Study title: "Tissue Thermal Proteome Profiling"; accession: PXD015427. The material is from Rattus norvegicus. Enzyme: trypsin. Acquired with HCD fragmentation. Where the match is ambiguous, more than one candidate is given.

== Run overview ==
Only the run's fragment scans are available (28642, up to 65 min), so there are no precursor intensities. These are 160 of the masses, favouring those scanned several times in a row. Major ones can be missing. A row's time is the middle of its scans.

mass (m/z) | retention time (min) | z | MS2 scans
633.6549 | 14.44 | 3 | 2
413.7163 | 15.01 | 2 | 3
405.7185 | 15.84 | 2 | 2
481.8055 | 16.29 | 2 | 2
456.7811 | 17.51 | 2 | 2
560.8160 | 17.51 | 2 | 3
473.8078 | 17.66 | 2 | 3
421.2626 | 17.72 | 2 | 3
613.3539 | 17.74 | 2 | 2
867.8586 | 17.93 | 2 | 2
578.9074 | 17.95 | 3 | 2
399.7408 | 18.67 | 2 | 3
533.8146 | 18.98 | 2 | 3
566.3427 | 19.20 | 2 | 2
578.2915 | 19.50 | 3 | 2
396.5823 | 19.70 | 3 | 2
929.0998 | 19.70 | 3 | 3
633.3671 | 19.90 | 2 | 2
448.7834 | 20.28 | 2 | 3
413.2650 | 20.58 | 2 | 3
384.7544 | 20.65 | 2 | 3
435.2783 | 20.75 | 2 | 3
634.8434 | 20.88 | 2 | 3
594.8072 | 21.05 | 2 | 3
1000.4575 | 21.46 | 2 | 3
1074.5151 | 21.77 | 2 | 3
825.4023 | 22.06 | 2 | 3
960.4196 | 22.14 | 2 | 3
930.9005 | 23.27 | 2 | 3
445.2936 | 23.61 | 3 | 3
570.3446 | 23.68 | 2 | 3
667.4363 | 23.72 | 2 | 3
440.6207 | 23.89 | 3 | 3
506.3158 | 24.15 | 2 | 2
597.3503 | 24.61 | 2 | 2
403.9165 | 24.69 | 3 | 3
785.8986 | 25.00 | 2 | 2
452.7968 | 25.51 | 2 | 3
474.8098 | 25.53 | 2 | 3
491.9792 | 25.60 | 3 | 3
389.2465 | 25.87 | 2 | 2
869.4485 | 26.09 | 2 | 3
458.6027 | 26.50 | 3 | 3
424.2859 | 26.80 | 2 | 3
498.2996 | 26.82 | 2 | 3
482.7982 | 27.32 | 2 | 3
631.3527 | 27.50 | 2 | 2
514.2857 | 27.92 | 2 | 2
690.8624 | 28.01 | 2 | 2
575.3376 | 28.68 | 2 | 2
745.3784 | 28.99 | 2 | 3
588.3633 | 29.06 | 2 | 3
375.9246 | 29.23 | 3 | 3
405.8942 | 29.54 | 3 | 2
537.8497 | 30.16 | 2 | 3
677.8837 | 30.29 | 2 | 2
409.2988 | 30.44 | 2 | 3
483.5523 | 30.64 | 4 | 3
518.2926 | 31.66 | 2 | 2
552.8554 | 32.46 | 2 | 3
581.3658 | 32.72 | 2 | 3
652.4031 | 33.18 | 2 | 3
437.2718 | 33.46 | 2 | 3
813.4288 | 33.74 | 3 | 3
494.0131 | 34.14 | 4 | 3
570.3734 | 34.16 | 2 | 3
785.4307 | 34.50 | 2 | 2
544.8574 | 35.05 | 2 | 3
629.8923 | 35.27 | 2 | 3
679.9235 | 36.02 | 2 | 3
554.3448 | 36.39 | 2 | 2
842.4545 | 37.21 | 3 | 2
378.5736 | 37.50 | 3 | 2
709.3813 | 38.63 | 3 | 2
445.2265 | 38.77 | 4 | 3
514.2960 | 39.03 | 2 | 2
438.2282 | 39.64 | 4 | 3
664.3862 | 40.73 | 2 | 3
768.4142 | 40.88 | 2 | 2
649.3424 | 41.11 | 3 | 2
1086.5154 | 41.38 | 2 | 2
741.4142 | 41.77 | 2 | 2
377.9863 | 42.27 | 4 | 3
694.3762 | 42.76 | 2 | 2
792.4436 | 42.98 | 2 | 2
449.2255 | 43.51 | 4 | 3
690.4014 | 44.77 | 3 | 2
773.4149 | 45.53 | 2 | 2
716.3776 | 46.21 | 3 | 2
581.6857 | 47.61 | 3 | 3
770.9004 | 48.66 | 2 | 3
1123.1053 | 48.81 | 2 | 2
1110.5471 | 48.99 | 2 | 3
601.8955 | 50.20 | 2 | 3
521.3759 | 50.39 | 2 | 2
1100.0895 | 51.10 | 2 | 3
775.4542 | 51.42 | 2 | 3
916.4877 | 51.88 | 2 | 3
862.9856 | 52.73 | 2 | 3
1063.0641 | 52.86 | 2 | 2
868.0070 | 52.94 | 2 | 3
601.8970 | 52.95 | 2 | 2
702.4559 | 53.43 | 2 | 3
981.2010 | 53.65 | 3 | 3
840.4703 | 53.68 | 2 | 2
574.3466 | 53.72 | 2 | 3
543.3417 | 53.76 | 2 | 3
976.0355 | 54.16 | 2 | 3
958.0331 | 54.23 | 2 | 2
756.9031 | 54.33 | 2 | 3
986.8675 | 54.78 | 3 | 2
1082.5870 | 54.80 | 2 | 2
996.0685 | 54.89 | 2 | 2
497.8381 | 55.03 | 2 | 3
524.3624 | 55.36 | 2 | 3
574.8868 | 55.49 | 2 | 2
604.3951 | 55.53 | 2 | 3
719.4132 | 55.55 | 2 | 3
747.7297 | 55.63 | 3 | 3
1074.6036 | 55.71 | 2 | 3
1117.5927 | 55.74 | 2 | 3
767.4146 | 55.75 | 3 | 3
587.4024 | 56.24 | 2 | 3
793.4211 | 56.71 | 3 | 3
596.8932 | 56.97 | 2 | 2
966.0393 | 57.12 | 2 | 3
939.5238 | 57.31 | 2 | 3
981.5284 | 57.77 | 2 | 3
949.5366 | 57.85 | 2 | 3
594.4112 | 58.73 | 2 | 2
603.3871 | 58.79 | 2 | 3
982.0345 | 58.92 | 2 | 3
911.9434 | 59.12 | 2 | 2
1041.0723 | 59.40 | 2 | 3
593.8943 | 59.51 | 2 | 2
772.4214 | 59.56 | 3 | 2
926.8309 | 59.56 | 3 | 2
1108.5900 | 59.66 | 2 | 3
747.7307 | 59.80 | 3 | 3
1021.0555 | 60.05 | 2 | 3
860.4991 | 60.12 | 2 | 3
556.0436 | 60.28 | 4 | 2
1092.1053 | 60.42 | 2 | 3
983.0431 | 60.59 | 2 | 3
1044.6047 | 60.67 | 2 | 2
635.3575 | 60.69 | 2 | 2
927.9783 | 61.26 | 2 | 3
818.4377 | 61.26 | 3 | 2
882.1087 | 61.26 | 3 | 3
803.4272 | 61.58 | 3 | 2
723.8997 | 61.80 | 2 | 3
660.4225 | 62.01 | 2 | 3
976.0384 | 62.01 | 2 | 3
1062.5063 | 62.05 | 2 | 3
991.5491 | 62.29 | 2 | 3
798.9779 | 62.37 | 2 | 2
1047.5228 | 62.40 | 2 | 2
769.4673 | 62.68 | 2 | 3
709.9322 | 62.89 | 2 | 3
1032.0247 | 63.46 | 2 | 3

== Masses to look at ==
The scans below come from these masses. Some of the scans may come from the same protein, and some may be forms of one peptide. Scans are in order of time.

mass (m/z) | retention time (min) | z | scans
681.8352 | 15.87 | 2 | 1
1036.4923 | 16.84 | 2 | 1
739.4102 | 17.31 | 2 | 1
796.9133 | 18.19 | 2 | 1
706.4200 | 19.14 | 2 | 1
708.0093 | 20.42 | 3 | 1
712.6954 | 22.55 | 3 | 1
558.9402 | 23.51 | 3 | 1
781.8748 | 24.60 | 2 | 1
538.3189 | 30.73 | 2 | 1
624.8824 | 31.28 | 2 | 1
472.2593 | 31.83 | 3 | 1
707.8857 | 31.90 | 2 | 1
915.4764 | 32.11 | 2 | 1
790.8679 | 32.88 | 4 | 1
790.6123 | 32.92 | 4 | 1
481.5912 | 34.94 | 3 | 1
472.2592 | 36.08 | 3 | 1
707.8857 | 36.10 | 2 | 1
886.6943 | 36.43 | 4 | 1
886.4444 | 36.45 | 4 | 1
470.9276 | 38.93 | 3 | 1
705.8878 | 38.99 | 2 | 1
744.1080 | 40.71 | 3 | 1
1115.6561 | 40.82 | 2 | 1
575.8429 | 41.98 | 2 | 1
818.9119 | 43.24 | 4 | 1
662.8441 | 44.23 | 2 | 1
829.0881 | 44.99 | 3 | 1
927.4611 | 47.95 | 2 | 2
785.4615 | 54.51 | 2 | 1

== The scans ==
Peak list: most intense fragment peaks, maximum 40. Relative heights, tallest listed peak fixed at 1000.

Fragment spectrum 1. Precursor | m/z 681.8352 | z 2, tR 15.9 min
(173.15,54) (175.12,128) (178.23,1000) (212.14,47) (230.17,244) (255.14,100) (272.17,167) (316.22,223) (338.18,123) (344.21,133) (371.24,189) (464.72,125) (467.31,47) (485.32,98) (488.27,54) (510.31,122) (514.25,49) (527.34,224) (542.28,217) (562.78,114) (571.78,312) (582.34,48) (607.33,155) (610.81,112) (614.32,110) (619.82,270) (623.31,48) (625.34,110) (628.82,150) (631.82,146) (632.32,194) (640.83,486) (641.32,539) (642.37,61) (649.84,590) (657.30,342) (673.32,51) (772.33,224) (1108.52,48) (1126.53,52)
Peak annotations: y1+ 175.12 | cleaved tag 230.17 | y2-NH3+ 255.14 | y2+ 272.17 | a1+ 316.22 | b1+ 344.21 | y3+ 371.24 | y4-NH3+ 510.31 | y4+ 527.34 | b3-CH4SO+ 542.28 | y5-NH3+ 625.34 | y5+ 642.37 | precursor-CH4SO++ 649.84 | b4-CH4SO+ 657.30 | precursor-NH3++ 673.32 | b5-CH4SO+ 772.33
Match: [TMT6plex]-NM[Oxidation]DDDRVPR
ID confidence: 0.99

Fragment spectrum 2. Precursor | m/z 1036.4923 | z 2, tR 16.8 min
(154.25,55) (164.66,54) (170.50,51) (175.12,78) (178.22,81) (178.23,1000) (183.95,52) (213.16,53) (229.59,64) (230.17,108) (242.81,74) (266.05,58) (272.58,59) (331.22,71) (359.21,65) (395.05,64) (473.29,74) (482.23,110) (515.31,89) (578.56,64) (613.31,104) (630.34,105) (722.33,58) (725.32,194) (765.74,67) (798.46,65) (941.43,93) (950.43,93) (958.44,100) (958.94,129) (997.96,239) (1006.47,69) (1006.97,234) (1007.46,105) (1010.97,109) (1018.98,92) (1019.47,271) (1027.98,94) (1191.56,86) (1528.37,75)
Peak annotations: y1+ 175.12 | cleaved tag 230.17 | a1+ 331.22 | b1+ 359.21 | y4+ 482.23 | b2+ 515.31 | b3-NH3+ 613.31 | b3+ 630.34 | y6+ 725.32 | precursor-NH3++ 1027.98 | b9+ 1191.56
Match: [TMT6plex]-ERDQGGFGDRNEYGSR
ID confidence: 0.90

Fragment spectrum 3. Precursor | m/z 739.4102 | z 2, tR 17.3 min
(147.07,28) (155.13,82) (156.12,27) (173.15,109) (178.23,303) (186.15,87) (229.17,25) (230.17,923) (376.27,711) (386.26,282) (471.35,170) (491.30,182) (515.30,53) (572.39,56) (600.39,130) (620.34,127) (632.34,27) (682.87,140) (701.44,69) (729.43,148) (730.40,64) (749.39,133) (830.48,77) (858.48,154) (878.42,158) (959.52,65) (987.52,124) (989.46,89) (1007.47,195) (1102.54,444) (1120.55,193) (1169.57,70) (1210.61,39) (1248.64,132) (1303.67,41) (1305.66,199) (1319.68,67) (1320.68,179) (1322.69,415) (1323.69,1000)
Peak annotations: cleaved tag 230.17 | y1+ 376.27 | b2+ 471.35 | y2+ 491.30 | a3+ 572.39 | b3+ 600.39 | y3+ 620.34 | y7++ 682.87 | a4+ 701.44 | b4+ 729.43 | precursor-H2O++ 730.40 | y4+ 749.39 | a5+ 830.48 | b5+ 858.48 | y5+ 878.42 | a6+ 959.52 | b6+ 987.52 | y6-H2O+ 989.46 | y6+ 1007.47 | b7+ 1102.54
Match: LK[TMT6plex]EEEEDK[TMT6plex]
ID confidence: 0.99

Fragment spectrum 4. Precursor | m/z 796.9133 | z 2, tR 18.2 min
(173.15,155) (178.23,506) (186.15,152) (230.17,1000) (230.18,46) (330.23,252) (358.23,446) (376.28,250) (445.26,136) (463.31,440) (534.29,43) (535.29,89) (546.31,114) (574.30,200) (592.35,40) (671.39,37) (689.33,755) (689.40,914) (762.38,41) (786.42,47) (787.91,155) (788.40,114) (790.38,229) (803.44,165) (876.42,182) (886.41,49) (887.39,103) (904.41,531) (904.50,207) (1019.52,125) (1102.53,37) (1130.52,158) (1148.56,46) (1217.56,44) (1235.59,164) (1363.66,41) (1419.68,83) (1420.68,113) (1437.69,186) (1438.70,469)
Peak annotations: cleaved tag 230.17 | a1+ 330.23 | b1+ 358.23 | y1+ 376.28 | b2+ 445.26 | y2+ 463.31 | a3+ 546.31 | b3+ 574.30 | y3+ 592.35 | y4-H2O+ 671.39 | b4+ 689.33 | y4+ 689.40 | a5+ 762.38 | y5-NH3+ 786.42 | precursor-H2O++ 787.91 | precursor-NH3++ 788.40 | b5+ 790.38 | y5+ 803.44 | b6-H2O+ 886.41 | b6-NH3+ 887.39 | y6+ 904.50 | y7+ 1019.52 | a8+ 1102.53 | b8+ 1130.52 | y8+ 1148.56 | y9+ 1235.59
Match: [TMT6plex]-QSEDTNPESK[TMT6plex]
ID confidence: 0.99

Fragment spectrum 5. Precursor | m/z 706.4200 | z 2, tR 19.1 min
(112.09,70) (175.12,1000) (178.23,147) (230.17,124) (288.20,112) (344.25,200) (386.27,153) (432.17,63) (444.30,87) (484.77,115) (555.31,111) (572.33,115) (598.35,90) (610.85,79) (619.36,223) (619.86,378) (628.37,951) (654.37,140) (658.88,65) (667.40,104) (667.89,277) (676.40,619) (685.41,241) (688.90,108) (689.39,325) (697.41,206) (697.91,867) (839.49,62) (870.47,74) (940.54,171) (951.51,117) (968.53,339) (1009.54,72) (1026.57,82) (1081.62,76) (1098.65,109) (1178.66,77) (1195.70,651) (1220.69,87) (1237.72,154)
Peak annotations: immonium R-NH3 112.09 | y1+ 175.12 | cleaved tag 230.17 | b1+ 386.27 | y3+ 444.30 | b7++ 484.77 | b3-NH3+ 555.31 | b3+ 572.33 | b9-NH3++ 610.85 | b9++ 619.36 | b4-NH3+ 654.37 | precursor-H2O++ 697.41 | precursor-NH3++ 697.91 | b6+ 839.49 | a7+ 940.54 | b7-NH3+ 951.51 | b7+ 968.53 | y9-NH3+ 1009.54 | y9+ 1026.57 | b8+ 1081.62 | b9-NH3+ 1220.69 | b9+ 1237.72
Match: [TMT6plex]-RGEVPAELRR
ID confidence: 0.99

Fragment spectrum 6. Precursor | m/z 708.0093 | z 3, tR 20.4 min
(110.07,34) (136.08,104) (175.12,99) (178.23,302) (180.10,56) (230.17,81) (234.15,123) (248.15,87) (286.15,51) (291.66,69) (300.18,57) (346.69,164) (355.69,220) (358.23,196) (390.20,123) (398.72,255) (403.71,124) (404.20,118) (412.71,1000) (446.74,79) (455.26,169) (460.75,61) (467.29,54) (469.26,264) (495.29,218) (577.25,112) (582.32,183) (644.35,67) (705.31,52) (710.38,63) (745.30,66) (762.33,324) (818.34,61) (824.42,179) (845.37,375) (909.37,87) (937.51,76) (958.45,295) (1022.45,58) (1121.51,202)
Peak annotations: immonium H 110.07 | immonium Y 136.08 | y1+ 175.12 | cleaved tag 230.17 | b2++ 248.15 | y2-NH3+ 286.15 | b3++ 291.66 | b4-H2O++ 346.69 | b4++ 355.69 | b1+ 358.23 | b5-H2O++ 403.71 | b5-NH3++ 404.20 | b5++ 412.71 | b6-NH3++ 460.75 | a2+ 467.29 | b6++ 469.26 | b2+ 495.29 | y4+ 577.25 | b3+ 582.32 | y5+ 705.31 | b4+ 710.38 | y6-NH3+ 745.30 | y6+ 762.33 | b5+ 824.42 | y7-CH4SO+ 845.37 | y7+ 909.37 | b6+ 937.51 | y8-CH4SO+ 958.45 | y8+ 1022.45 | y9-CH4SO+ 1121.51
Match: [TMT6plex]-QHSQNLYIM[Oxidation]GQNC[Carbamidomethyl]QR
ID confidence: 0.99

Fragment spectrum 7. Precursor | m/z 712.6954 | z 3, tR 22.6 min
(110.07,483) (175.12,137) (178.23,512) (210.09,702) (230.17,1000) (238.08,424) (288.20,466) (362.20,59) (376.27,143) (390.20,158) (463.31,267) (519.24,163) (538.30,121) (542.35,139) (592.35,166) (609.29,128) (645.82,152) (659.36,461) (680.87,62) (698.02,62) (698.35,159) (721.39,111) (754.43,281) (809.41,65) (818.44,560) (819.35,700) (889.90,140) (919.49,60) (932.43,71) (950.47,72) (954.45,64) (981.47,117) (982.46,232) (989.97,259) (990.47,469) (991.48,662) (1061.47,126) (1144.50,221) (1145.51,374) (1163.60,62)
Peak annotations: cleaved tag 230.17 | a1+ 362.20 | y1+ 376.27 | b1+ 390.20 | y2+ 463.31 | b2+ 519.24 | y7++ 538.30 | y3+ 592.35 | b8++ 609.29 | y9++ 659.36 | y4+ 721.39 | y12++ 809.41 | y5+ 818.44 | b5+ 819.35 | y6+ 919.49 | b6+ 932.43 | b7+ 1061.47
Match: [TMT6plex]-C[Carbamidomethyl]EQGDLERTPEESK[TMT6plex]
ID confidence: 0.99

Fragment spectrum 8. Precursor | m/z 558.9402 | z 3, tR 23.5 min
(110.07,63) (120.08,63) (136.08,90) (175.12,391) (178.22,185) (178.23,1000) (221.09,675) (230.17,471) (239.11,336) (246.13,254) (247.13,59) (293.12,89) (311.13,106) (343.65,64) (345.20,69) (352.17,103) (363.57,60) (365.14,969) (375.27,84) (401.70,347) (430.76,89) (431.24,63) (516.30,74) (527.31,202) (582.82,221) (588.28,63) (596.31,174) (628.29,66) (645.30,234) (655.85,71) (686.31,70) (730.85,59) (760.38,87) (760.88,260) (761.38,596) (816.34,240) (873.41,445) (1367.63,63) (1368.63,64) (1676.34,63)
Peak annotations: y1+ 175.12 | cleaved tag 230.17 | y3++ 246.13 | y5-NH3++ 343.65 | b1+ 345.20 | y5++ 352.17 | y6++ 401.70 | b3+ 588.28 | b4+ 645.30 | y5-NH3+ 686.31 | b6+ 873.41
Match: [TMT6plex]-DNEGIDVPDC[Carbamidomethyl]RR
ID confidence: 0.95

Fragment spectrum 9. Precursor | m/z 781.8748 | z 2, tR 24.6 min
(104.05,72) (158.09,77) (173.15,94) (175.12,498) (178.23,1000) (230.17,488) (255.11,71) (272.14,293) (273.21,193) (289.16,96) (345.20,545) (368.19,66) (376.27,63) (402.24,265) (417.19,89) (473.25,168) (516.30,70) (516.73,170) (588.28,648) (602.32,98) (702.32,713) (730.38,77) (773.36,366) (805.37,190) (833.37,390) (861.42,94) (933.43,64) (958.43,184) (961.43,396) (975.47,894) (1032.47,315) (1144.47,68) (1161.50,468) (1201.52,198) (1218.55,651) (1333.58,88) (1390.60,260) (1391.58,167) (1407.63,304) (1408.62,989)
Peak annotations: immonium M 104.05 | y1-NH3+ 158.09 | y1+ 175.12 | cleaved tag 230.17 | y2-NH3+ 272.14 | y2+ 289.16 | b1+ 345.20 | y3+ 402.24 | b2+ 473.25 | b3+ 588.28 | y5+ 602.32 | b4+ 702.32 | y6+ 730.38 | precursor-NH3++ 773.36 | a5+ 805.37 | b5+ 833.37 | y7+ 861.42 | a6+ 933.43 | y8-NH3+ 958.43 | b6+ 961.43 | y8+ 975.47 | b7+ 1032.47 | b8-NH3+ 1144.47 | b8+ 1161.50 | y10-NH3+ 1201.52 | y10+ 1218.55
Match: [TMT6plex]-DQDNMQAELNR
ID confidence: 0.99

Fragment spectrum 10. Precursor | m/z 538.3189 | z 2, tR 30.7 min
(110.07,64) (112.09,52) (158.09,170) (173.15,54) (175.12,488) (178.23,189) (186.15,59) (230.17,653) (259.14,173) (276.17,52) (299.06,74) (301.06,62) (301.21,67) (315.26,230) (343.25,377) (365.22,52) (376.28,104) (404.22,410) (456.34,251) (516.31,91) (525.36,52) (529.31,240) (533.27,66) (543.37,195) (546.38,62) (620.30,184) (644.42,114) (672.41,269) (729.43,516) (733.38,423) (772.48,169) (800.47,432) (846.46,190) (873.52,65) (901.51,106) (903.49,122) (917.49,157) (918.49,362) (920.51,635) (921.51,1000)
Peak annotations: immonium R-NH3 112.09 | y1-NH3+ 158.09 | y1+ 175.12 | cleaved tag 230.17 | y2-NH3+ 259.14 | y2+ 276.17 | a1+ 315.26 | b1+ 343.25 | y4+ 404.22 | b2+ 456.34 | b3-H2O+ 525.36 | precursor-H2O++ 529.31 | y5+ 533.27 | b3+ 543.37 | y6+ 620.30 | a4+ 644.42 | b4+ 672.41 | b5+ 729.43 | y7+ 733.38 | a6+ 772.48 | b6+ 800.47 | a7+ 873.52 | b7+ 901.51
Match: [TMT6plex]-LLSEGATR
ID confidence: 0.99

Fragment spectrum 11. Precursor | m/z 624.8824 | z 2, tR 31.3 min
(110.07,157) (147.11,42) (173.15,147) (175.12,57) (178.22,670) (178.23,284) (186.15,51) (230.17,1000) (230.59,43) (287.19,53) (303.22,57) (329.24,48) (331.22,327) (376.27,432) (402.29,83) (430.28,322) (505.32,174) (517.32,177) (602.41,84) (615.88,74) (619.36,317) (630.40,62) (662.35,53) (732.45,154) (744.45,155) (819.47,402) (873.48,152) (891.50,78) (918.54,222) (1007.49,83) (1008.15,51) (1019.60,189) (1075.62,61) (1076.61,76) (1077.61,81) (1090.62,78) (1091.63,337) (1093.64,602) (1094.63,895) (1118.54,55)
Peak annotations: cleaved tag 230.17 | a1+ 303.22 | b1+ 331.22 | y1+ 376.27 | a2+ 402.29 | b2+ 430.28 | y2+ 505.32 | b3+ 517.32 | a4+ 602.41 | precursor-H2O++ 615.88 | y3+ 619.36 | b4+ 630.40 | y4+ 732.45 | b5+ 744.45 | y5+ 819.47 | b6+ 873.48 | y6+ 918.54
Match: [TMT6plex]-TVSLNEK[TMT6plex]
ID confidence: 0.99

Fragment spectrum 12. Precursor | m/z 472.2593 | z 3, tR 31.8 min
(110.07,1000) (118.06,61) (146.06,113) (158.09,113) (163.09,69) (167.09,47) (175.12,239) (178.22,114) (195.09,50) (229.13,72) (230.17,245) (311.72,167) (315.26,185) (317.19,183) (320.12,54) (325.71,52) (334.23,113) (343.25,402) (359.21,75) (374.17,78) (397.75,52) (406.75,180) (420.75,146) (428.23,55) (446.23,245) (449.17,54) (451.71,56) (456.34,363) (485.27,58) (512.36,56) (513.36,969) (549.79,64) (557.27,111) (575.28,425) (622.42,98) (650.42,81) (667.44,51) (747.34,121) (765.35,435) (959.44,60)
Peak annotations: immonium H 110.07 | y1-NH3+ 158.09 | GH-CO internal 167.09 | y1+ 175.12 | GH internal 195.09 | y2-NH3+ 229.13 | cleaved tag 230.17 | a1+ 315.26 | y3+ 317.19 | W[Trp->Kynurenin]E internal 320.12 | b4++ 325.71 | b1+ 343.25 | y6-H2O++ 374.17 | b5++ 420.75 | y4-H2O+ 428.23 | y4+ 446.23 | W[Trp->Kynurenin]EE internal 449.17 | y7++ 451.71 | b2+ 456.34 | b6++ 485.27 | b3+ 513.36 | b7++ 549.79 | y5-H2O+ 557.27 | y5+ 575.28 | a4+ 622.42 | b4+ 650.42 | y6-H2O+ 747.34 | y6+ 765.35 | y8+ 959.44
Match: [TMT6plex]-LLGHW[Trp->Kynurenin]EEAAR
ID confidence: 0.90

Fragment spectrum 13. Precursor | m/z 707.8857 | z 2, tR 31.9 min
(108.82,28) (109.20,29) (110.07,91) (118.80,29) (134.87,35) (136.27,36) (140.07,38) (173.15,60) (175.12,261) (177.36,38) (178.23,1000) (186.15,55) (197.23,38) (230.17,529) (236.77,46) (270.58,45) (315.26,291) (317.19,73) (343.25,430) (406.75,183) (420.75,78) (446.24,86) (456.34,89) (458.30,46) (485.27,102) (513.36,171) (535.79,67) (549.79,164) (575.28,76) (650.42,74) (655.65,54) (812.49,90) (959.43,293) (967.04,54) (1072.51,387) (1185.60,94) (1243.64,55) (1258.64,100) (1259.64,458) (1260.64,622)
Same neutral mass as scan 12, at another charge and at about the same time. Recurring here: scan 12's b5++, b6++, b7++, y1+, y3+, y4+, y5+ and y8+.
Peak annotations: immonium H 110.07 | y1+ 175.12 | cleaved tag 230.17 | a1+ 315.26 | y3+ 317.19 | b1+ 343.25 | b5++ 420.75 | y4+ 446.24 | b2+ 456.34 | b6++ 485.27 | b3+ 513.36 | b7++ 549.79 | y5+ 575.28 | b4+ 650.42 | y8+ 959.43 | y9+ 1072.51
Match: [TMT6plex]-LLGHW[Trp->Kynurenin]EEAAR
ID confidence: 0.90

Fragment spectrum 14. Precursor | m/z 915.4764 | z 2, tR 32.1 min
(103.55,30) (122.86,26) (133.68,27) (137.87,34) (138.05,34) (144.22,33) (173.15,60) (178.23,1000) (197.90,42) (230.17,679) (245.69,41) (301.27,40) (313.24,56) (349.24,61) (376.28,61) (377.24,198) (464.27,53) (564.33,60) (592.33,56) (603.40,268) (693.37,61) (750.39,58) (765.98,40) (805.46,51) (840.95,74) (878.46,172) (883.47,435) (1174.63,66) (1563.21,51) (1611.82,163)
Peak annotations: cleaved tag 230.17 | a1+ 349.24 | y1+ 376.28 | b1+ 377.24 | b2+ 464.27 | a4+ 564.33 | b4+ 592.33 | y3+ 603.40 | b5+ 693.37 | b6+ 750.39 | y5+ 805.46 | b7+ 878.46 | precursor-CH4SO++ 883.47 | y9-CH4SO+ 1174.63
Match: [TMT6plex]-FSGATGQM[Oxidation]SDLNK[TMT6plex]
ID confidence: 0.99

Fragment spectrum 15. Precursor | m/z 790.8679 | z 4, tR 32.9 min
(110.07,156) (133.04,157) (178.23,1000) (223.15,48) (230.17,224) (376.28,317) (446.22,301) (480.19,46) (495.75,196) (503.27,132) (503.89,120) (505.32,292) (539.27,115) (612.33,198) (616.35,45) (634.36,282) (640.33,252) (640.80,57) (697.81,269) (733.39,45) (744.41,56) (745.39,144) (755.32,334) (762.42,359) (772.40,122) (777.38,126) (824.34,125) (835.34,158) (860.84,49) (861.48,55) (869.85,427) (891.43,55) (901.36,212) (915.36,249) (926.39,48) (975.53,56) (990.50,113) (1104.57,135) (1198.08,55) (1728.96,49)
Peak annotations: immonium H 110.07 | immonium C(cam) 133.04 | cleaved tag 230.17 | y1+ 376.28 | b6++ 446.22 | b7++ 495.75 | b3+ 503.27 | b12+++ 503.89 | y2+ 505.32 | b8++ 539.27 | a4+ 612.33 | y3-H2O+ 616.35 | y3+ 634.36 | b4+ 640.33 | b11++ 697.81 | y4-H2O+ 744.41 | y4-NH3+ 745.39 | b12++ 755.32 | y4+ 762.42 | b5+ 777.38 | b13++ 835.34 | y5+ 861.48 | b6+ 891.43 | b14++ 915.36 | y6+ 975.53 | b7+ 990.50 | y7+ 1104.57
Match: [TMT6plex]-DSAHHNVSSDDDC[Carbamidomethyl]C[Carbamidomethyl]IIENVQEEK[TMT6plex] with an M+1 precursor
ID confidence: 0.99

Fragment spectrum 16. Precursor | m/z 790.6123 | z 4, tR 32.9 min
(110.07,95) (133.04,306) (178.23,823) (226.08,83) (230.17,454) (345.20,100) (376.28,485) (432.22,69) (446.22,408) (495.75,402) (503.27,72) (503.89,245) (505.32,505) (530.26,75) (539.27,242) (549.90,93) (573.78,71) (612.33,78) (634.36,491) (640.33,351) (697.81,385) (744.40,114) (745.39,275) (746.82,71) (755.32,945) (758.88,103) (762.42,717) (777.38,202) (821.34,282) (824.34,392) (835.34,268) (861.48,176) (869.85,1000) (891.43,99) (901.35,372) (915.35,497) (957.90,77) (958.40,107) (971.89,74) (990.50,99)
Peak annotations: immonium H 110.07 | immonium C(cam) 133.04 | cleaved tag 230.17 | b1+ 345.20 | y1+ 376.28 | b6++ 446.22 | b7++ 495.75 | b3+ 503.27 | b12+++ 503.89 | y2+ 505.32 | b8-H2O++ 530.26 | b8++ 539.27 | b9-H2O++ 573.78 | y3+ 634.36 | b11++ 697.81 | y4-H2O+ 744.40 | y4-NH3+ 745.39 | b12++ 755.32 | y4+ 762.42 | b5+ 777.38 | b13++ 835.34 | y5+ 861.48 | b6+ 891.43 | b14++ 915.35 | b15++ 971.89 | b7+ 990.50
Match: [TMT6plex]-DSAHHNVSSDDDC[Carbamidomethyl]C[Carbamidomethyl]IIENVQEEK[TMT6plex]
ID confidence: 0.99

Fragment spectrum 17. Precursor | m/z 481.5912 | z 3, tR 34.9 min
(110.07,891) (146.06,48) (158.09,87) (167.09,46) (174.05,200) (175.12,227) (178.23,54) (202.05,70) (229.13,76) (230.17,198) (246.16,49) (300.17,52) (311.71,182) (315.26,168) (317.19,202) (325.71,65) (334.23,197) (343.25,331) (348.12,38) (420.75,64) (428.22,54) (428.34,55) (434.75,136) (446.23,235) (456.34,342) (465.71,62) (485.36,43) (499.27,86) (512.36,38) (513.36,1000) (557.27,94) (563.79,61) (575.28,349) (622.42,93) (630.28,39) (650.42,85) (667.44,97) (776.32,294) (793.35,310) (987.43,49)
Against scan 13, this peptide measures about 27.99 Da heavier. Shared peaks include that scan's b1+, b2+, b3+, b4+, y1+, y3+, y4+ and y5+. Shifted by that mass, divided by the ion's charge: scan 13's b5++ to 434.75, b6++ to 499.27, b7++ to 563.79, y8+ to 987.43.
Peak annotations: immonium H 110.07 | y1-NH3+ 158.09 | y1+ 175.12 | y2-NH3+ 229.13 | cleaved tag 230.17 | y2+ 246.16 | y3-NH3+ 300.17 | a1+ 315.26 | y3+ 317.19 | b4++ 325.71 | b1+ 343.25 | W[Dioxidation]E internal 348.12 | y4-H2O+ 428.22 | a2+ 428.34 | b5++ 434.75 | y4+ 446.23 | b2+ 456.34 | y7++ 465.71 | a3+ 485.36 | b6++ 499.27 | b3+ 513.36 | y5-H2O+ 557.27 | b7++ 563.79 | y5+ 575.28 | a4+ 622.42 | b4+ 650.42 | y6-NH3+ 776.32 | y6+ 793.35 | y8+ 987.43
Match: [TMT6plex]-LLGHW[Dioxidation]EEAAR
ID confidence: 0.90

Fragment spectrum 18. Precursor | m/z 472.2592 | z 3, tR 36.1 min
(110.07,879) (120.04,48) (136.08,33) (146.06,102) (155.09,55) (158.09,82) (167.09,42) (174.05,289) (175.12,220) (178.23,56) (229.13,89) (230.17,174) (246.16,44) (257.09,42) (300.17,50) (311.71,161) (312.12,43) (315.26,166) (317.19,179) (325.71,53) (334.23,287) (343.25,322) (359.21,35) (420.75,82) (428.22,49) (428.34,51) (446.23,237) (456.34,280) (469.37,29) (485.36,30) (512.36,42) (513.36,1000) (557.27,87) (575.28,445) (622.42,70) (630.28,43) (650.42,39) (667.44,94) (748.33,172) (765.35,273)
Same precursor as scan 12, but 4 min later. Shared peaks include scan 12's b4+, b4++, b5++, y1+, y3+, y4+, y5+ and y6+.
Peak annotations: immonium H 110.07 | y1-NH3+ 158.09 | y1+ 175.12 | y2-NH3+ 229.13 | cleaved tag 230.17 | y2+ 246.16 | y3-NH3+ 300.17 | a1+ 315.26 | y3+ 317.19 | b4++ 325.71 | b1+ 343.25 | b5++ 420.75 | y4-H2O+ 428.22 | a2+ 428.34 | y4+ 446.23 | b2+ 456.34 | a3+ 485.36 | b3+ 513.36 | y5-H2O+ 557.27 | y5+ 575.28 | a4+ 622.42 | b4+ 650.42 | y6-NH3+ 748.33 | y6+ 765.35
Match: [TMT6plex]-LLGHW[Trp->Kynurenin]EEAAR
ID confidence: 0.90

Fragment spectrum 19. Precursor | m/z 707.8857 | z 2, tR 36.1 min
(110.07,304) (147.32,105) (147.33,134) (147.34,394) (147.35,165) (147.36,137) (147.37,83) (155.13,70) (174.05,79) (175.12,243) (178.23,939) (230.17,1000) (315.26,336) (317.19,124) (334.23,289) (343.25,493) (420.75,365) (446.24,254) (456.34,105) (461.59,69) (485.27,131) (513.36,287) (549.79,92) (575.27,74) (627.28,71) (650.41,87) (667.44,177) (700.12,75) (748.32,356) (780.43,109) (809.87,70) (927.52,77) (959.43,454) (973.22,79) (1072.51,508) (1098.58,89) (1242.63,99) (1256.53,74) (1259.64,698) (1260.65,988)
The same precursor as scan 13, but 4 min later. The peaks in common include scan 13's b6++, b7++, y1+, y3+, y4+, y5+, y8+ and y9+.
Peak annotations: immonium H 110.07 | y1+ 175.12 | cleaved tag 230.17 | a1+ 315.26 | y3+ 317.19 | b1+ 343.25 | b5++ 420.75 | y4+ 446.24 | b2+ 456.34 | b6++ 485.27 | b3+ 513.36 | b7++ 549.79 | y5+ 575.27 | b4+ 650.41 | y6-NH3+ 748.32 | y8+ 959.43 | y9+ 1072.51 | b7+ 1098.58
Match: [TMT6plex]-LLGHW[Trp->Kynurenin]EEAAR
ID confidence: 0.90

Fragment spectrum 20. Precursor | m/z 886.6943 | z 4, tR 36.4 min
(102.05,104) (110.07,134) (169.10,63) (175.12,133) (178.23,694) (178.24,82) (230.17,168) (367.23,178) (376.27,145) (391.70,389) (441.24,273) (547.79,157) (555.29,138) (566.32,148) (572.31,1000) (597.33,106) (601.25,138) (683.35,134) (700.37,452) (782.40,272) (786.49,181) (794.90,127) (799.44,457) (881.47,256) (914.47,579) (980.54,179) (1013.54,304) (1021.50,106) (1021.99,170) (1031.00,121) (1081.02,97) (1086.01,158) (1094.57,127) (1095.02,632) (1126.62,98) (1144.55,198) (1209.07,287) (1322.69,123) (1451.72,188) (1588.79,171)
Peak annotations: immonium E 102.05 | immonium H 110.07 | PA internal 169.10 | y1+ 175.12 | cleaved tag 230.17 | b1+ 367.23 | b5++ 391.70 | b6++ 441.24 | b8++ 547.79 | y5-NH3+ 555.29 | b3+ 566.32 | y5+ 572.31 | b9++ 597.33 | PESGTE internal 601.25 | y6-NH3+ 683.35 | y6+ 700.37 | b5+ 782.40 | b12++ 794.90 | y7+ 799.44 | b6+ 881.47 | y8+ 914.47 | b7+ 980.54 | y9+ 1013.54 | b17-H2O++ 1021.50 | b17-NH3++ 1021.99 | b18-H2O++ 1086.01 | b8+ 1094.57 | b18++ 1095.02 | y10+ 1126.62 | b19++ 1144.55 | b20++ 1209.07 | b10+ 1322.69 | b11+ 1451.72 | b12+ 1588.79
Match: [TMT6plex]-HAQSEVVNVEEHPESGTEVEIVDVQPATQR with an M+1 precursor
ID confidence: 0.99

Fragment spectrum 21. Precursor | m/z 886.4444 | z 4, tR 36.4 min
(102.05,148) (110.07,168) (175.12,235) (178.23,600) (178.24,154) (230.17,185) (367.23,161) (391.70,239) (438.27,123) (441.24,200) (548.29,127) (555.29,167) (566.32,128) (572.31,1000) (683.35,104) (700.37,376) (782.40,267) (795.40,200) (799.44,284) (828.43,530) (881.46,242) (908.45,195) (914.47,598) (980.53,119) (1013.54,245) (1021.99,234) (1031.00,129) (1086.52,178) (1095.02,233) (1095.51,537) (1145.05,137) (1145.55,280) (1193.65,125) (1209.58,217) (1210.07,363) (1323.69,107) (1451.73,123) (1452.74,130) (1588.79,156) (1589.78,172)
Peak annotations: immonium E 102.05 | immonium H 110.07 | y1+ 175.12 | cleaved tag 230.17 | b1+ 367.23 | b5++ 391.70 | b2+ 438.27 | b6++ 441.24 | y5-NH3+ 555.29 | b3+ 566.32 | y5+ 572.31 | y6-NH3+ 683.35 | y6+ 700.37 | b5+ 782.40 | y7+ 799.44 | b6+ 881.46 | y8+ 914.47 | b7+ 980.53 | y9+ 1013.54 | b18++ 1095.02 | b18++ 13C 1095.51 | b9+ 1193.65 | b11+ 1451.73 | b11+ 13C 1452.74 | b12+ 1588.79 | b12+ 13C 1589.78
Match: [TMT6plex]-HAQSEVVNVEEHPESGTEVEIVDVQPATQR
ID confidence: 0.99

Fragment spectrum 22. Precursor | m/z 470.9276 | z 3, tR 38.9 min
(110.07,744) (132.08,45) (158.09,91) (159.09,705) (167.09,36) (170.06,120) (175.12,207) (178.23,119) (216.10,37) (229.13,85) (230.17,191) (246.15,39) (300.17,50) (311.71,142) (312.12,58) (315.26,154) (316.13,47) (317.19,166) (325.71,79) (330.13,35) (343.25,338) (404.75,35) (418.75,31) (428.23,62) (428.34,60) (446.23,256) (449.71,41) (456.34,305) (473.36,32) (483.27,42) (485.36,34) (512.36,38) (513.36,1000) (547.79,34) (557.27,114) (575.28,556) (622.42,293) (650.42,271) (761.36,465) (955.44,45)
Compared with scan 18, this peptide measures about 3.99 Da lighter. Recurring here: scan 18's b3+, b4+, b4++, y1+, y2+, y3+, y4+ and y5+. Shifted by that mass, divided by the ion's charge: that scan's b5++ to 418.75, y6+ to 761.36.
Peak annotations: immonium H 110.07 | y1-NH3+ 158.09 | immonium W 159.09 | y1+ 175.12 | y2-NH3+ 229.13 | cleaved tag 230.17 | y2+ 246.15 | y3-NH3+ 300.17 | EEA-H2O internal 312.12 | a1+ 315.26 | WE internal 316.13 | y3+ 317.19 | b4++ 325.71 | EEA internal 330.13 | b1+ 343.25 | b5++ 418.75 | y4-H2O+ 428.23 | a2+ 428.34 | y4+ 446.23 | y7++ 449.71 | b2+ 456.34 | b6++ 483.27 | a3+ 485.36 | b3+ 513.36 | b7++ 547.79 | y5-H2O+ 557.27 | y5+ 575.28 | a4+ 622.42 | b4+ 650.42 | y6+ 761.36 | y8+ 955.44
Match: [TMT6plex]-LLGHWEEAAR
ID confidence: 0.99

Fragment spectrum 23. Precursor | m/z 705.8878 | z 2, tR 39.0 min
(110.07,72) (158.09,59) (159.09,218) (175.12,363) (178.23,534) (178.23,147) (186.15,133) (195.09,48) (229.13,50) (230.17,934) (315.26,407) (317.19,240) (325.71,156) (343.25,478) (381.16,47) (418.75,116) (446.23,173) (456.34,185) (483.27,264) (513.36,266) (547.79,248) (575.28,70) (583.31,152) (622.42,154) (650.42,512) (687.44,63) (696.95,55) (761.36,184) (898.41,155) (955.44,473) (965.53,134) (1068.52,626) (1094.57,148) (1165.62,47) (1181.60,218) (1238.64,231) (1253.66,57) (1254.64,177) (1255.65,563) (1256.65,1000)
The same neutral mass as scan 22, at another charge and at about the same time. Shared peaks include that scan's b6++, b7++, y1+, y3+, y4+, y5+, y6+ and y8+.
Peak annotations: immonium H 110.07 | y1-NH3+ 158.09 | immonium W 159.09 | y1+ 175.12 | GH internal 195.09 | y2-NH3+ 229.13 | cleaved tag 230.17 | a1+ 315.26 | y3+ 317.19 | b1+ 343.25 | GHW internal 381.16 | b5++ 418.75 | y4+ 446.23 | b2+ 456.34 | b6++ 483.27 | b3+ 513.36 | b7++ 547.79 | y5+ 575.28 | b8++ 583.31 | a4+ 622.42 | b4+ 650.42 | y6+ 761.36 | y7+ 898.41 | y8+ 955.44 | b6+ 965.53 | y9+ 1068.52 | b7+ 1094.57 | b8+ 1165.62
Match: [TMT6plex]-LLGHWEEAAR
ID confidence: 0.99

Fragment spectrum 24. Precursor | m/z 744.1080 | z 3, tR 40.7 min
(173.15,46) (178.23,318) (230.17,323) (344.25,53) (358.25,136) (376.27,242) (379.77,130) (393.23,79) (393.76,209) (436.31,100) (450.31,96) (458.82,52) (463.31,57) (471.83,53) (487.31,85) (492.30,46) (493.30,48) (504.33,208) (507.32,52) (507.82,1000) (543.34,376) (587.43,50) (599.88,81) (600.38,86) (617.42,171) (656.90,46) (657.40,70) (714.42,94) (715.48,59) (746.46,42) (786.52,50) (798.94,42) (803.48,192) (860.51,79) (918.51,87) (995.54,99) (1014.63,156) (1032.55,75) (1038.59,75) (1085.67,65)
Peak annotations: cleaved tag 230.17 | b3++ 358.25 | y1+ 376.27 | b4++ 393.76 | b5++ 450.31 | y2-NH3+ 487.31 | y2+ 504.33 | b6++ 507.82 | b7++ 543.34 | b1+ 587.43 | b8++ 599.88 | b8++ 13C 600.38 | y3+ 617.42 | b9++ 656.90 | b9++ 13C 657.40 | b10++ 714.42 | b3+ 715.48 | y4+ 746.46 | b4+ 786.52 | b12-NH3++ 798.94 | y5+ 803.48 | y6+ 918.51 | b6+ 1014.63 | y7+ 1032.55 | b7+ 1085.67
Match: [TMT6plex]-K[TMT6plex]GAAIDALNDGELQK[TMT6plex]
ID confidence: 0.99

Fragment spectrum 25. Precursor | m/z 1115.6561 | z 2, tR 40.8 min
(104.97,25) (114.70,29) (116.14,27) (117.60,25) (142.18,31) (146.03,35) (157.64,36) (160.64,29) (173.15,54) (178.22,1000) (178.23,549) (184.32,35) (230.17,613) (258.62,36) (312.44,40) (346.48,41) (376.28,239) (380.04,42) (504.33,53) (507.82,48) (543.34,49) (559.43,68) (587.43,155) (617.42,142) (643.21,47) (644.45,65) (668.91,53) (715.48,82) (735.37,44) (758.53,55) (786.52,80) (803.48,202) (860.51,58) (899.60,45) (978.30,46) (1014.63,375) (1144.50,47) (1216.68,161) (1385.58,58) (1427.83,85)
The same neutral mass as scan 24, at another charge and at about the same time. Shared peaks include scan 24's b3+, b4+, b6+, b7++, y1+, y2+, y3+ and y5+.
Peak annotations: cleaved tag 230.17 | y1+ 376.28 | y2+ 504.33 | b7++ 543.34 | a1+ 559.43 | b1+ 587.43 | y3+ 617.42 | b2+ 644.45 | b3+ 715.48 | a4+ 758.53 | b4+ 786.52 | y5+ 803.48 | b5+ 899.60 | b6+ 1014.63 | y9+ 1216.68 | b10+ 1427.83
Match: [TMT6plex]-K[TMT6plex]GAAIDALNDGELQK[TMT6plex]
ID confidence: 0.99

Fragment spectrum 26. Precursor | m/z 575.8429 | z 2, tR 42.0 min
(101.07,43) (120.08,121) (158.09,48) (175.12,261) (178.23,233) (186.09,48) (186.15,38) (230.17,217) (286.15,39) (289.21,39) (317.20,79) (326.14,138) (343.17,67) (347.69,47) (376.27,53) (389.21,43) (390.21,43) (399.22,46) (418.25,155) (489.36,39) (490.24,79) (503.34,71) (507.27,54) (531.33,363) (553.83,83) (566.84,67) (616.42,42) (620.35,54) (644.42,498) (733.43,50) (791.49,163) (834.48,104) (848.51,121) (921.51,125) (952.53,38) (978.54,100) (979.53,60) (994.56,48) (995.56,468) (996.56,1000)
Peak annotations: immonium Q 101.07 | immonium F 120.08 | y1-NH3+ 158.09 | y1+ 175.12 | GQ internal 186.09 | cleaved tag 230.17 | y2-NH3+ 286.15 | a1+ 289.21 | b1+ 317.20 | y3-NH3+ 343.17 | b2+ 418.25 | y4-NH3+ 490.24 | a3+ 503.34 | y4+ 507.27 | b3+ 531.33 | precursor-H2O++ 566.84 | a4+ 616.42 | y5+ 620.35 | b4+ 644.42 | y6+ 733.43 | b5+ 791.49 | y7+ 834.48 | b6+ 848.51
Match: [TMT6plex]-STLLFGQR
ID confidence: 0.99

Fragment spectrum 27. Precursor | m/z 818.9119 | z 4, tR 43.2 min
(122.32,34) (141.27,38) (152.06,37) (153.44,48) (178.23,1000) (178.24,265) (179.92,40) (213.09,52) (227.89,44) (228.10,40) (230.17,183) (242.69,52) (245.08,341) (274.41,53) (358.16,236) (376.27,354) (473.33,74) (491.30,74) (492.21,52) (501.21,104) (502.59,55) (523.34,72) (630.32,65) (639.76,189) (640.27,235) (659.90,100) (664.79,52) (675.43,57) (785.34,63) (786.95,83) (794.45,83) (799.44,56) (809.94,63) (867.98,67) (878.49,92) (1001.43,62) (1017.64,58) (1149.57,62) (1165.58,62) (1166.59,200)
Peak annotations: cleaved tag 230.17 | y1+ 376.27 | b7-H2O++ 492.21 | b7++ 501.21 | y6++ 523.34 | b9++ 639.76 | b9++ 13C 640.27 | y8++ 659.90 | b5+ 785.34 | y11++ 794.45 | y12++ 867.98 | b7+ 1001.43
Match: [TMT6plex]-DMHGDSEYNIM[Oxidation]FGPDIC[Carbamidomethyl]GPGTK[TMT6plex]K[TMT6plex]
ID confidence: 0.90

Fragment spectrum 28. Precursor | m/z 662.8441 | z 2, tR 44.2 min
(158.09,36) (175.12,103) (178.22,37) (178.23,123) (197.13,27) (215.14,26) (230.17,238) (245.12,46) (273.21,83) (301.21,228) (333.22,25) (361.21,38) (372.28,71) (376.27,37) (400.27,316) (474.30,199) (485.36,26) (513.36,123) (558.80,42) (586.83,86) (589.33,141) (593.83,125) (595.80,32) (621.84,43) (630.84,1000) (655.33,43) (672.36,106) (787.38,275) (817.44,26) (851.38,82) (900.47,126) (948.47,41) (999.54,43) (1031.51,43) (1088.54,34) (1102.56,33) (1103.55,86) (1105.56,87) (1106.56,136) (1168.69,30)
Peak annotations: y1-NH3+ 158.09 | y1+ 175.12 | cleaved tag 230.17 | y2-NH3+ 245.12 | y4+ 474.30 | y5+ 589.33 | precursor-CH4SO++ 630.84 | b4-CH4SO+ 672.36 | b5-CH4SO+ 787.38 | y7+ 817.44 | b5+ 851.38 | b6-CH4SO+ 900.47 | y8+ 948.47 | b7-CH4SO+ 999.54
Match: [TMT6plex]-M[Oxidation]MLDDIVSR
ID confidence: 0.95
Other candidates: [TMT6plex]-MM[Oxidation]LDDIVSR, 0.05
Positional isomers that this scan does not fully resolve.

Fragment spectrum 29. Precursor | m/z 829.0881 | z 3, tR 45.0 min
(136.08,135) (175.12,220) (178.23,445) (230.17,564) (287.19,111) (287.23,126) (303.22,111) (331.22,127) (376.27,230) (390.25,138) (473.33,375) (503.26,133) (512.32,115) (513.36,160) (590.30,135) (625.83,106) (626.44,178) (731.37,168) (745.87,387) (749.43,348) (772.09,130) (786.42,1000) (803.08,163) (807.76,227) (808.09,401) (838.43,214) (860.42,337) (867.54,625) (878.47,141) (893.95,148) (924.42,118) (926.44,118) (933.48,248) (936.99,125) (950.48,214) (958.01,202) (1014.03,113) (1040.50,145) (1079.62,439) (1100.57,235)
Peak annotations: immonium Y 136.08 | y1+ 175.12 | cleaved tag 230.17 | a1+ 303.22 | b1+ 331.22 | a2+ 390.25 | b5-CH4SO+ 731.37 | precursor-CH4SO+++ 807.76 | precursor-CH4SO+++ 13C 808.09 | b6-CH4SO+ 860.42 | y9-CH4SO+ 867.54 | b6+ 924.42 | y11-CH4SO+ 1079.62
Match: [TMT6plex]-TSM[Oxidation]TEEYRVPDGM[Oxidation]VGLIIGR
ID confidence: 0.60
Other candidates: anything else, 0.40

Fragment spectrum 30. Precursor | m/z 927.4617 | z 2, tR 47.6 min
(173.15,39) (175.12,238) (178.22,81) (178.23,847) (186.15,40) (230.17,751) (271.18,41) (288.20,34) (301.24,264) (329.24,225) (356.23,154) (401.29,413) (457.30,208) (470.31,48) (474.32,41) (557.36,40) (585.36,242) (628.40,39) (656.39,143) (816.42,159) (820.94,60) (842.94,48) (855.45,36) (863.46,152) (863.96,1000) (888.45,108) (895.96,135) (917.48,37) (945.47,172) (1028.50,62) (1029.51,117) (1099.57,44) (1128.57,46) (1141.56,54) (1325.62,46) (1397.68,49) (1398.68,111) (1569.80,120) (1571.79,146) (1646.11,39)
Peak annotations: y1+ 175.12 | cleaved tag 230.17 | y2-NH3+ 271.18 | y2+ 288.20 | a1+ 301.24 | b1+ 329.24 | y3+ 401.29 | b2+ 457.30 | a3+ 557.36 | b3+ 585.36 | a4+ 628.40 | b4+ 656.39 | b5+ 816.42 | b6+ 945.47 | b7-CH4SO+ 1028.50
Match: [TMT6plex]-VQQAC[Carbamidomethyl]EM[Oxidation]VM[Oxidation]DILR
ID confidence: 0.99

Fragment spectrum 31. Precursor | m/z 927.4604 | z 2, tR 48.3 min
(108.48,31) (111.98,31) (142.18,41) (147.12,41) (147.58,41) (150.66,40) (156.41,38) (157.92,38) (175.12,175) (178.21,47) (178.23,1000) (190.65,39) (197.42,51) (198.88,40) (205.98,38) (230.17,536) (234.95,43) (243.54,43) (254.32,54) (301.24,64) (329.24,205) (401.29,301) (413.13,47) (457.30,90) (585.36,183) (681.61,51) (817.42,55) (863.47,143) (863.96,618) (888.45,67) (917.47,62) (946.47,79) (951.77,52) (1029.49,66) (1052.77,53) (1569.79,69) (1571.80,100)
The same precursor as scan 30. The peaks in common include scan 30's b1+, b2+, b3+, y1+ and y3+.
Peak annotations: y1+ 175.12 | cleaved tag 230.17 | a1+ 301.24 | b1+ 329.24 | y3+ 401.29 | b2+ 457.30 | b3+ 585.36
Match: [TMT6plex]-VQQAC[Carbamidomethyl]EM[Oxidation]VM[Oxidation]DILR
ID confidence: 0.90

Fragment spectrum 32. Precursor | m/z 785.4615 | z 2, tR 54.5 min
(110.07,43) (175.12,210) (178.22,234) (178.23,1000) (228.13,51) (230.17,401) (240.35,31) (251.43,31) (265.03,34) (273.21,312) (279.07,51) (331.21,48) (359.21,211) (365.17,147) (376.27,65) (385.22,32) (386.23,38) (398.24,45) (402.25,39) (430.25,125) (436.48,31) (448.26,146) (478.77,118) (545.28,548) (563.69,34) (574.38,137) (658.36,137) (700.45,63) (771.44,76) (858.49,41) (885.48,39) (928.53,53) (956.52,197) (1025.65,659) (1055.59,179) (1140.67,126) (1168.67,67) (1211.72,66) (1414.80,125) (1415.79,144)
Peak annotations: y1+ 175.12 | LN internal 228.13 | cleaved tag 230.17 | a1+ 331.21 | b1+ 359.21 | y3-NH3+ 385.22 | LNAV internal 398.24 | b2+ 430.25 | b3+ 545.28 | b4+ 658.36 | b5+ 771.44 | b6+ 885.48 | a7+ 928.53 | b7+ 956.52 | y9+ 1025.65 | b8+ 1055.59 | y10+ 1140.67 | b9+ 1168.67 | y11+ 1211.72
Match: [TMT6plex]-EAN[Deamidated]LLNAVIVQR
ID confidence: 0.99

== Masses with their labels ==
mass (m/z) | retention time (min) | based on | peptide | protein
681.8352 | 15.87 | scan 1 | [TMT6plex]-NM[Oxidation]DDDRVPR | Eif3a
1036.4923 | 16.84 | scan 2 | [TMT6plex]-ERDQGGFGDRNEYGSR | Khsrp
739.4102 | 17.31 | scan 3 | LK[TMT6plex]EEEEDK[TMT6plex] | Calr
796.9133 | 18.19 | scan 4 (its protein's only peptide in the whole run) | [TMT6plex]-QSEDTNPESK[TMT6plex] | Luc7l3 (rests on one peptide)
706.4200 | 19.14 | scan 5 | [TMT6plex]-RGEVPAELRR | Nsfl1c
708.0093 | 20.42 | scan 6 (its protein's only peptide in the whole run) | [TMT6plex]-QHSQNLYIM[Oxidation]GQNC[Carbamidomethyl]QR | Hk1 (rests on one peptide)
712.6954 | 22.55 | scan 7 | [TMT6plex]-C[Carbamidomethyl]EQGDLERTPEESK[TMT6plex] | Tmco5a
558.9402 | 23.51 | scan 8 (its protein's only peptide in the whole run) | [TMT6plex]-DNEGIDVPDC[Carbamidomethyl]RR | Mdm4 (rests on one peptide)
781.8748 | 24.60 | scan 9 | [TMT6plex]-DQDNMQAELNR | Kif5b
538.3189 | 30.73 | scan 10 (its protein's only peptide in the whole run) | [TMT6plex]-LLSEGATR | a variant or close relative of Prps1 (rests on one peptide)
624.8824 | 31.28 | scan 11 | [TMT6plex]-TVSLNEK[TMT6plex] | Tmco5a
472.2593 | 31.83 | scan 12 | [TMT6plex]-LLGHW[Trp->Kynurenin]EEAAR | St13
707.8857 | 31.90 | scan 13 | [TMT6plex]-LLGHW[Trp->Kynurenin]EEAAR | St13
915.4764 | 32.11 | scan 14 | [TMT6plex]-FSGATGQM[Oxidation]SDLNK[TMT6plex] | Pi4ka
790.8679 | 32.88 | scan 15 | [TMT6plex]-DSAHHNVSSDDDC[Carbamidomethyl]C[Carbamidomethyl]IIENVQEEK[TMT6plex] with an M+1 precursor | Pasd1
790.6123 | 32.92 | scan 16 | [TMT6plex]-DSAHHNVSSDDDC[Carbamidomethyl]C[Carbamidomethyl]IIENVQEEK[TMT6plex] | Pasd1
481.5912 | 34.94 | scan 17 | [TMT6plex]-LLGHW[Dioxidation]EEAAR | St13
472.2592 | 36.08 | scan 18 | [TMT6plex]-LLGHW[Trp->Kynurenin]EEAAR | St13
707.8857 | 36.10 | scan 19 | [TMT6plex]-LLGHW[Trp->Kynurenin]EEAAR | St13
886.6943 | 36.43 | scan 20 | [TMT6plex]-HAQSEVVNVEEHPESGTEVEIVDVQPATQR with an M+1 precursor | Pasd1
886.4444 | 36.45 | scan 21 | [TMT6plex]-HAQSEVVNVEEHPESGTEVEIVDVQPATQR | Pasd1
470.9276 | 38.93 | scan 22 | [TMT6plex]-LLGHWEEAAR | St13
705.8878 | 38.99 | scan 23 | [TMT6plex]-LLGHWEEAAR | St13
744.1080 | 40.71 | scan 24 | [TMT6plex]-K[TMT6plex]GAAIDALNDGELQK[TMT6plex] | St13
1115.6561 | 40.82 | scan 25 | [TMT6plex]-K[TMT6plex]GAAIDALNDGELQK[TMT6plex] | St13
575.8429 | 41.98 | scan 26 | [TMT6plex]-STLLFGQR | Kif5b
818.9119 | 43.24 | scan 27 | [TMT6plex]-DMHGDSEYNIM[Oxidation]FGPDIC[Carbamidomethyl]GPGTK[TMT6plex]K[TMT6plex] | Calr
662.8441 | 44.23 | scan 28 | [TMT6plex]-M[Oxidation]MLDDIVSR (site uncertain) | Khsrp
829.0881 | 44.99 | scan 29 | [TMT6plex]-TSM[Oxidation]TEEYRVPDGM[Oxidation]VGLIIGR (uncertain) | Khsrp, if the peptide is right
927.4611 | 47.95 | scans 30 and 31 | [TMT6plex]-VQQAC[Carbamidomethyl]EM[Oxidation]VM[Oxidation]DILR | Khsrp
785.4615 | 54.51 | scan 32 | [TMT6plex]-EAN[Deamidated]LLNAVIVQR | Nsfl1c

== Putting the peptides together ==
- Scans 2, 28, 30 and 31: 3 peptides of Far upstream element-binding protein 2 (Khsrp, Q99PF5). These scans cover residues 207-215 and 293-321 of its 721 residues. Scan 29 may belong here too.
- Scans 3 and 27: 2 peptides of Calreticulin (Calr, P18418). These scans cover residues 121-143 and 367-374 of its 416 residues.
- Scans 5 and 32: 2 peptides of NSFL1 cofactor p47 (Nsfl1c, O35987). These scans cover residues 215-224 and 357-368 of its 370 residues.
- Scans 7 and 11: 2 peptides of Transmembrane and coiled-coil domain-containing protein 5A (Tmco5a, D3ZNV2). These scans cover residues 116-129 and 203-209 of its 288 residues.
- Scans 9 and 26: 2 peptides of Kinesin-1 heavy chain (Kif5b, Q2PQA9). These scans cover residues 314-321 and 466-476 of its 963 residues.
- Scans 12, 13, 17, 18, 19, 22, 23, 24 and 25: 2 peptides of Hsc70-interacting protein (St13, P50503). These scans cover residues 117-131 and 193-202 of its 368 residues.
- Scans 15, 16, 20 and 21: 2 peptides of PAS domain containing repressor 1 (Pasd1, A0A0G2JVM9). These scans cover residues 290-319 and 438-460 of its 822 residues.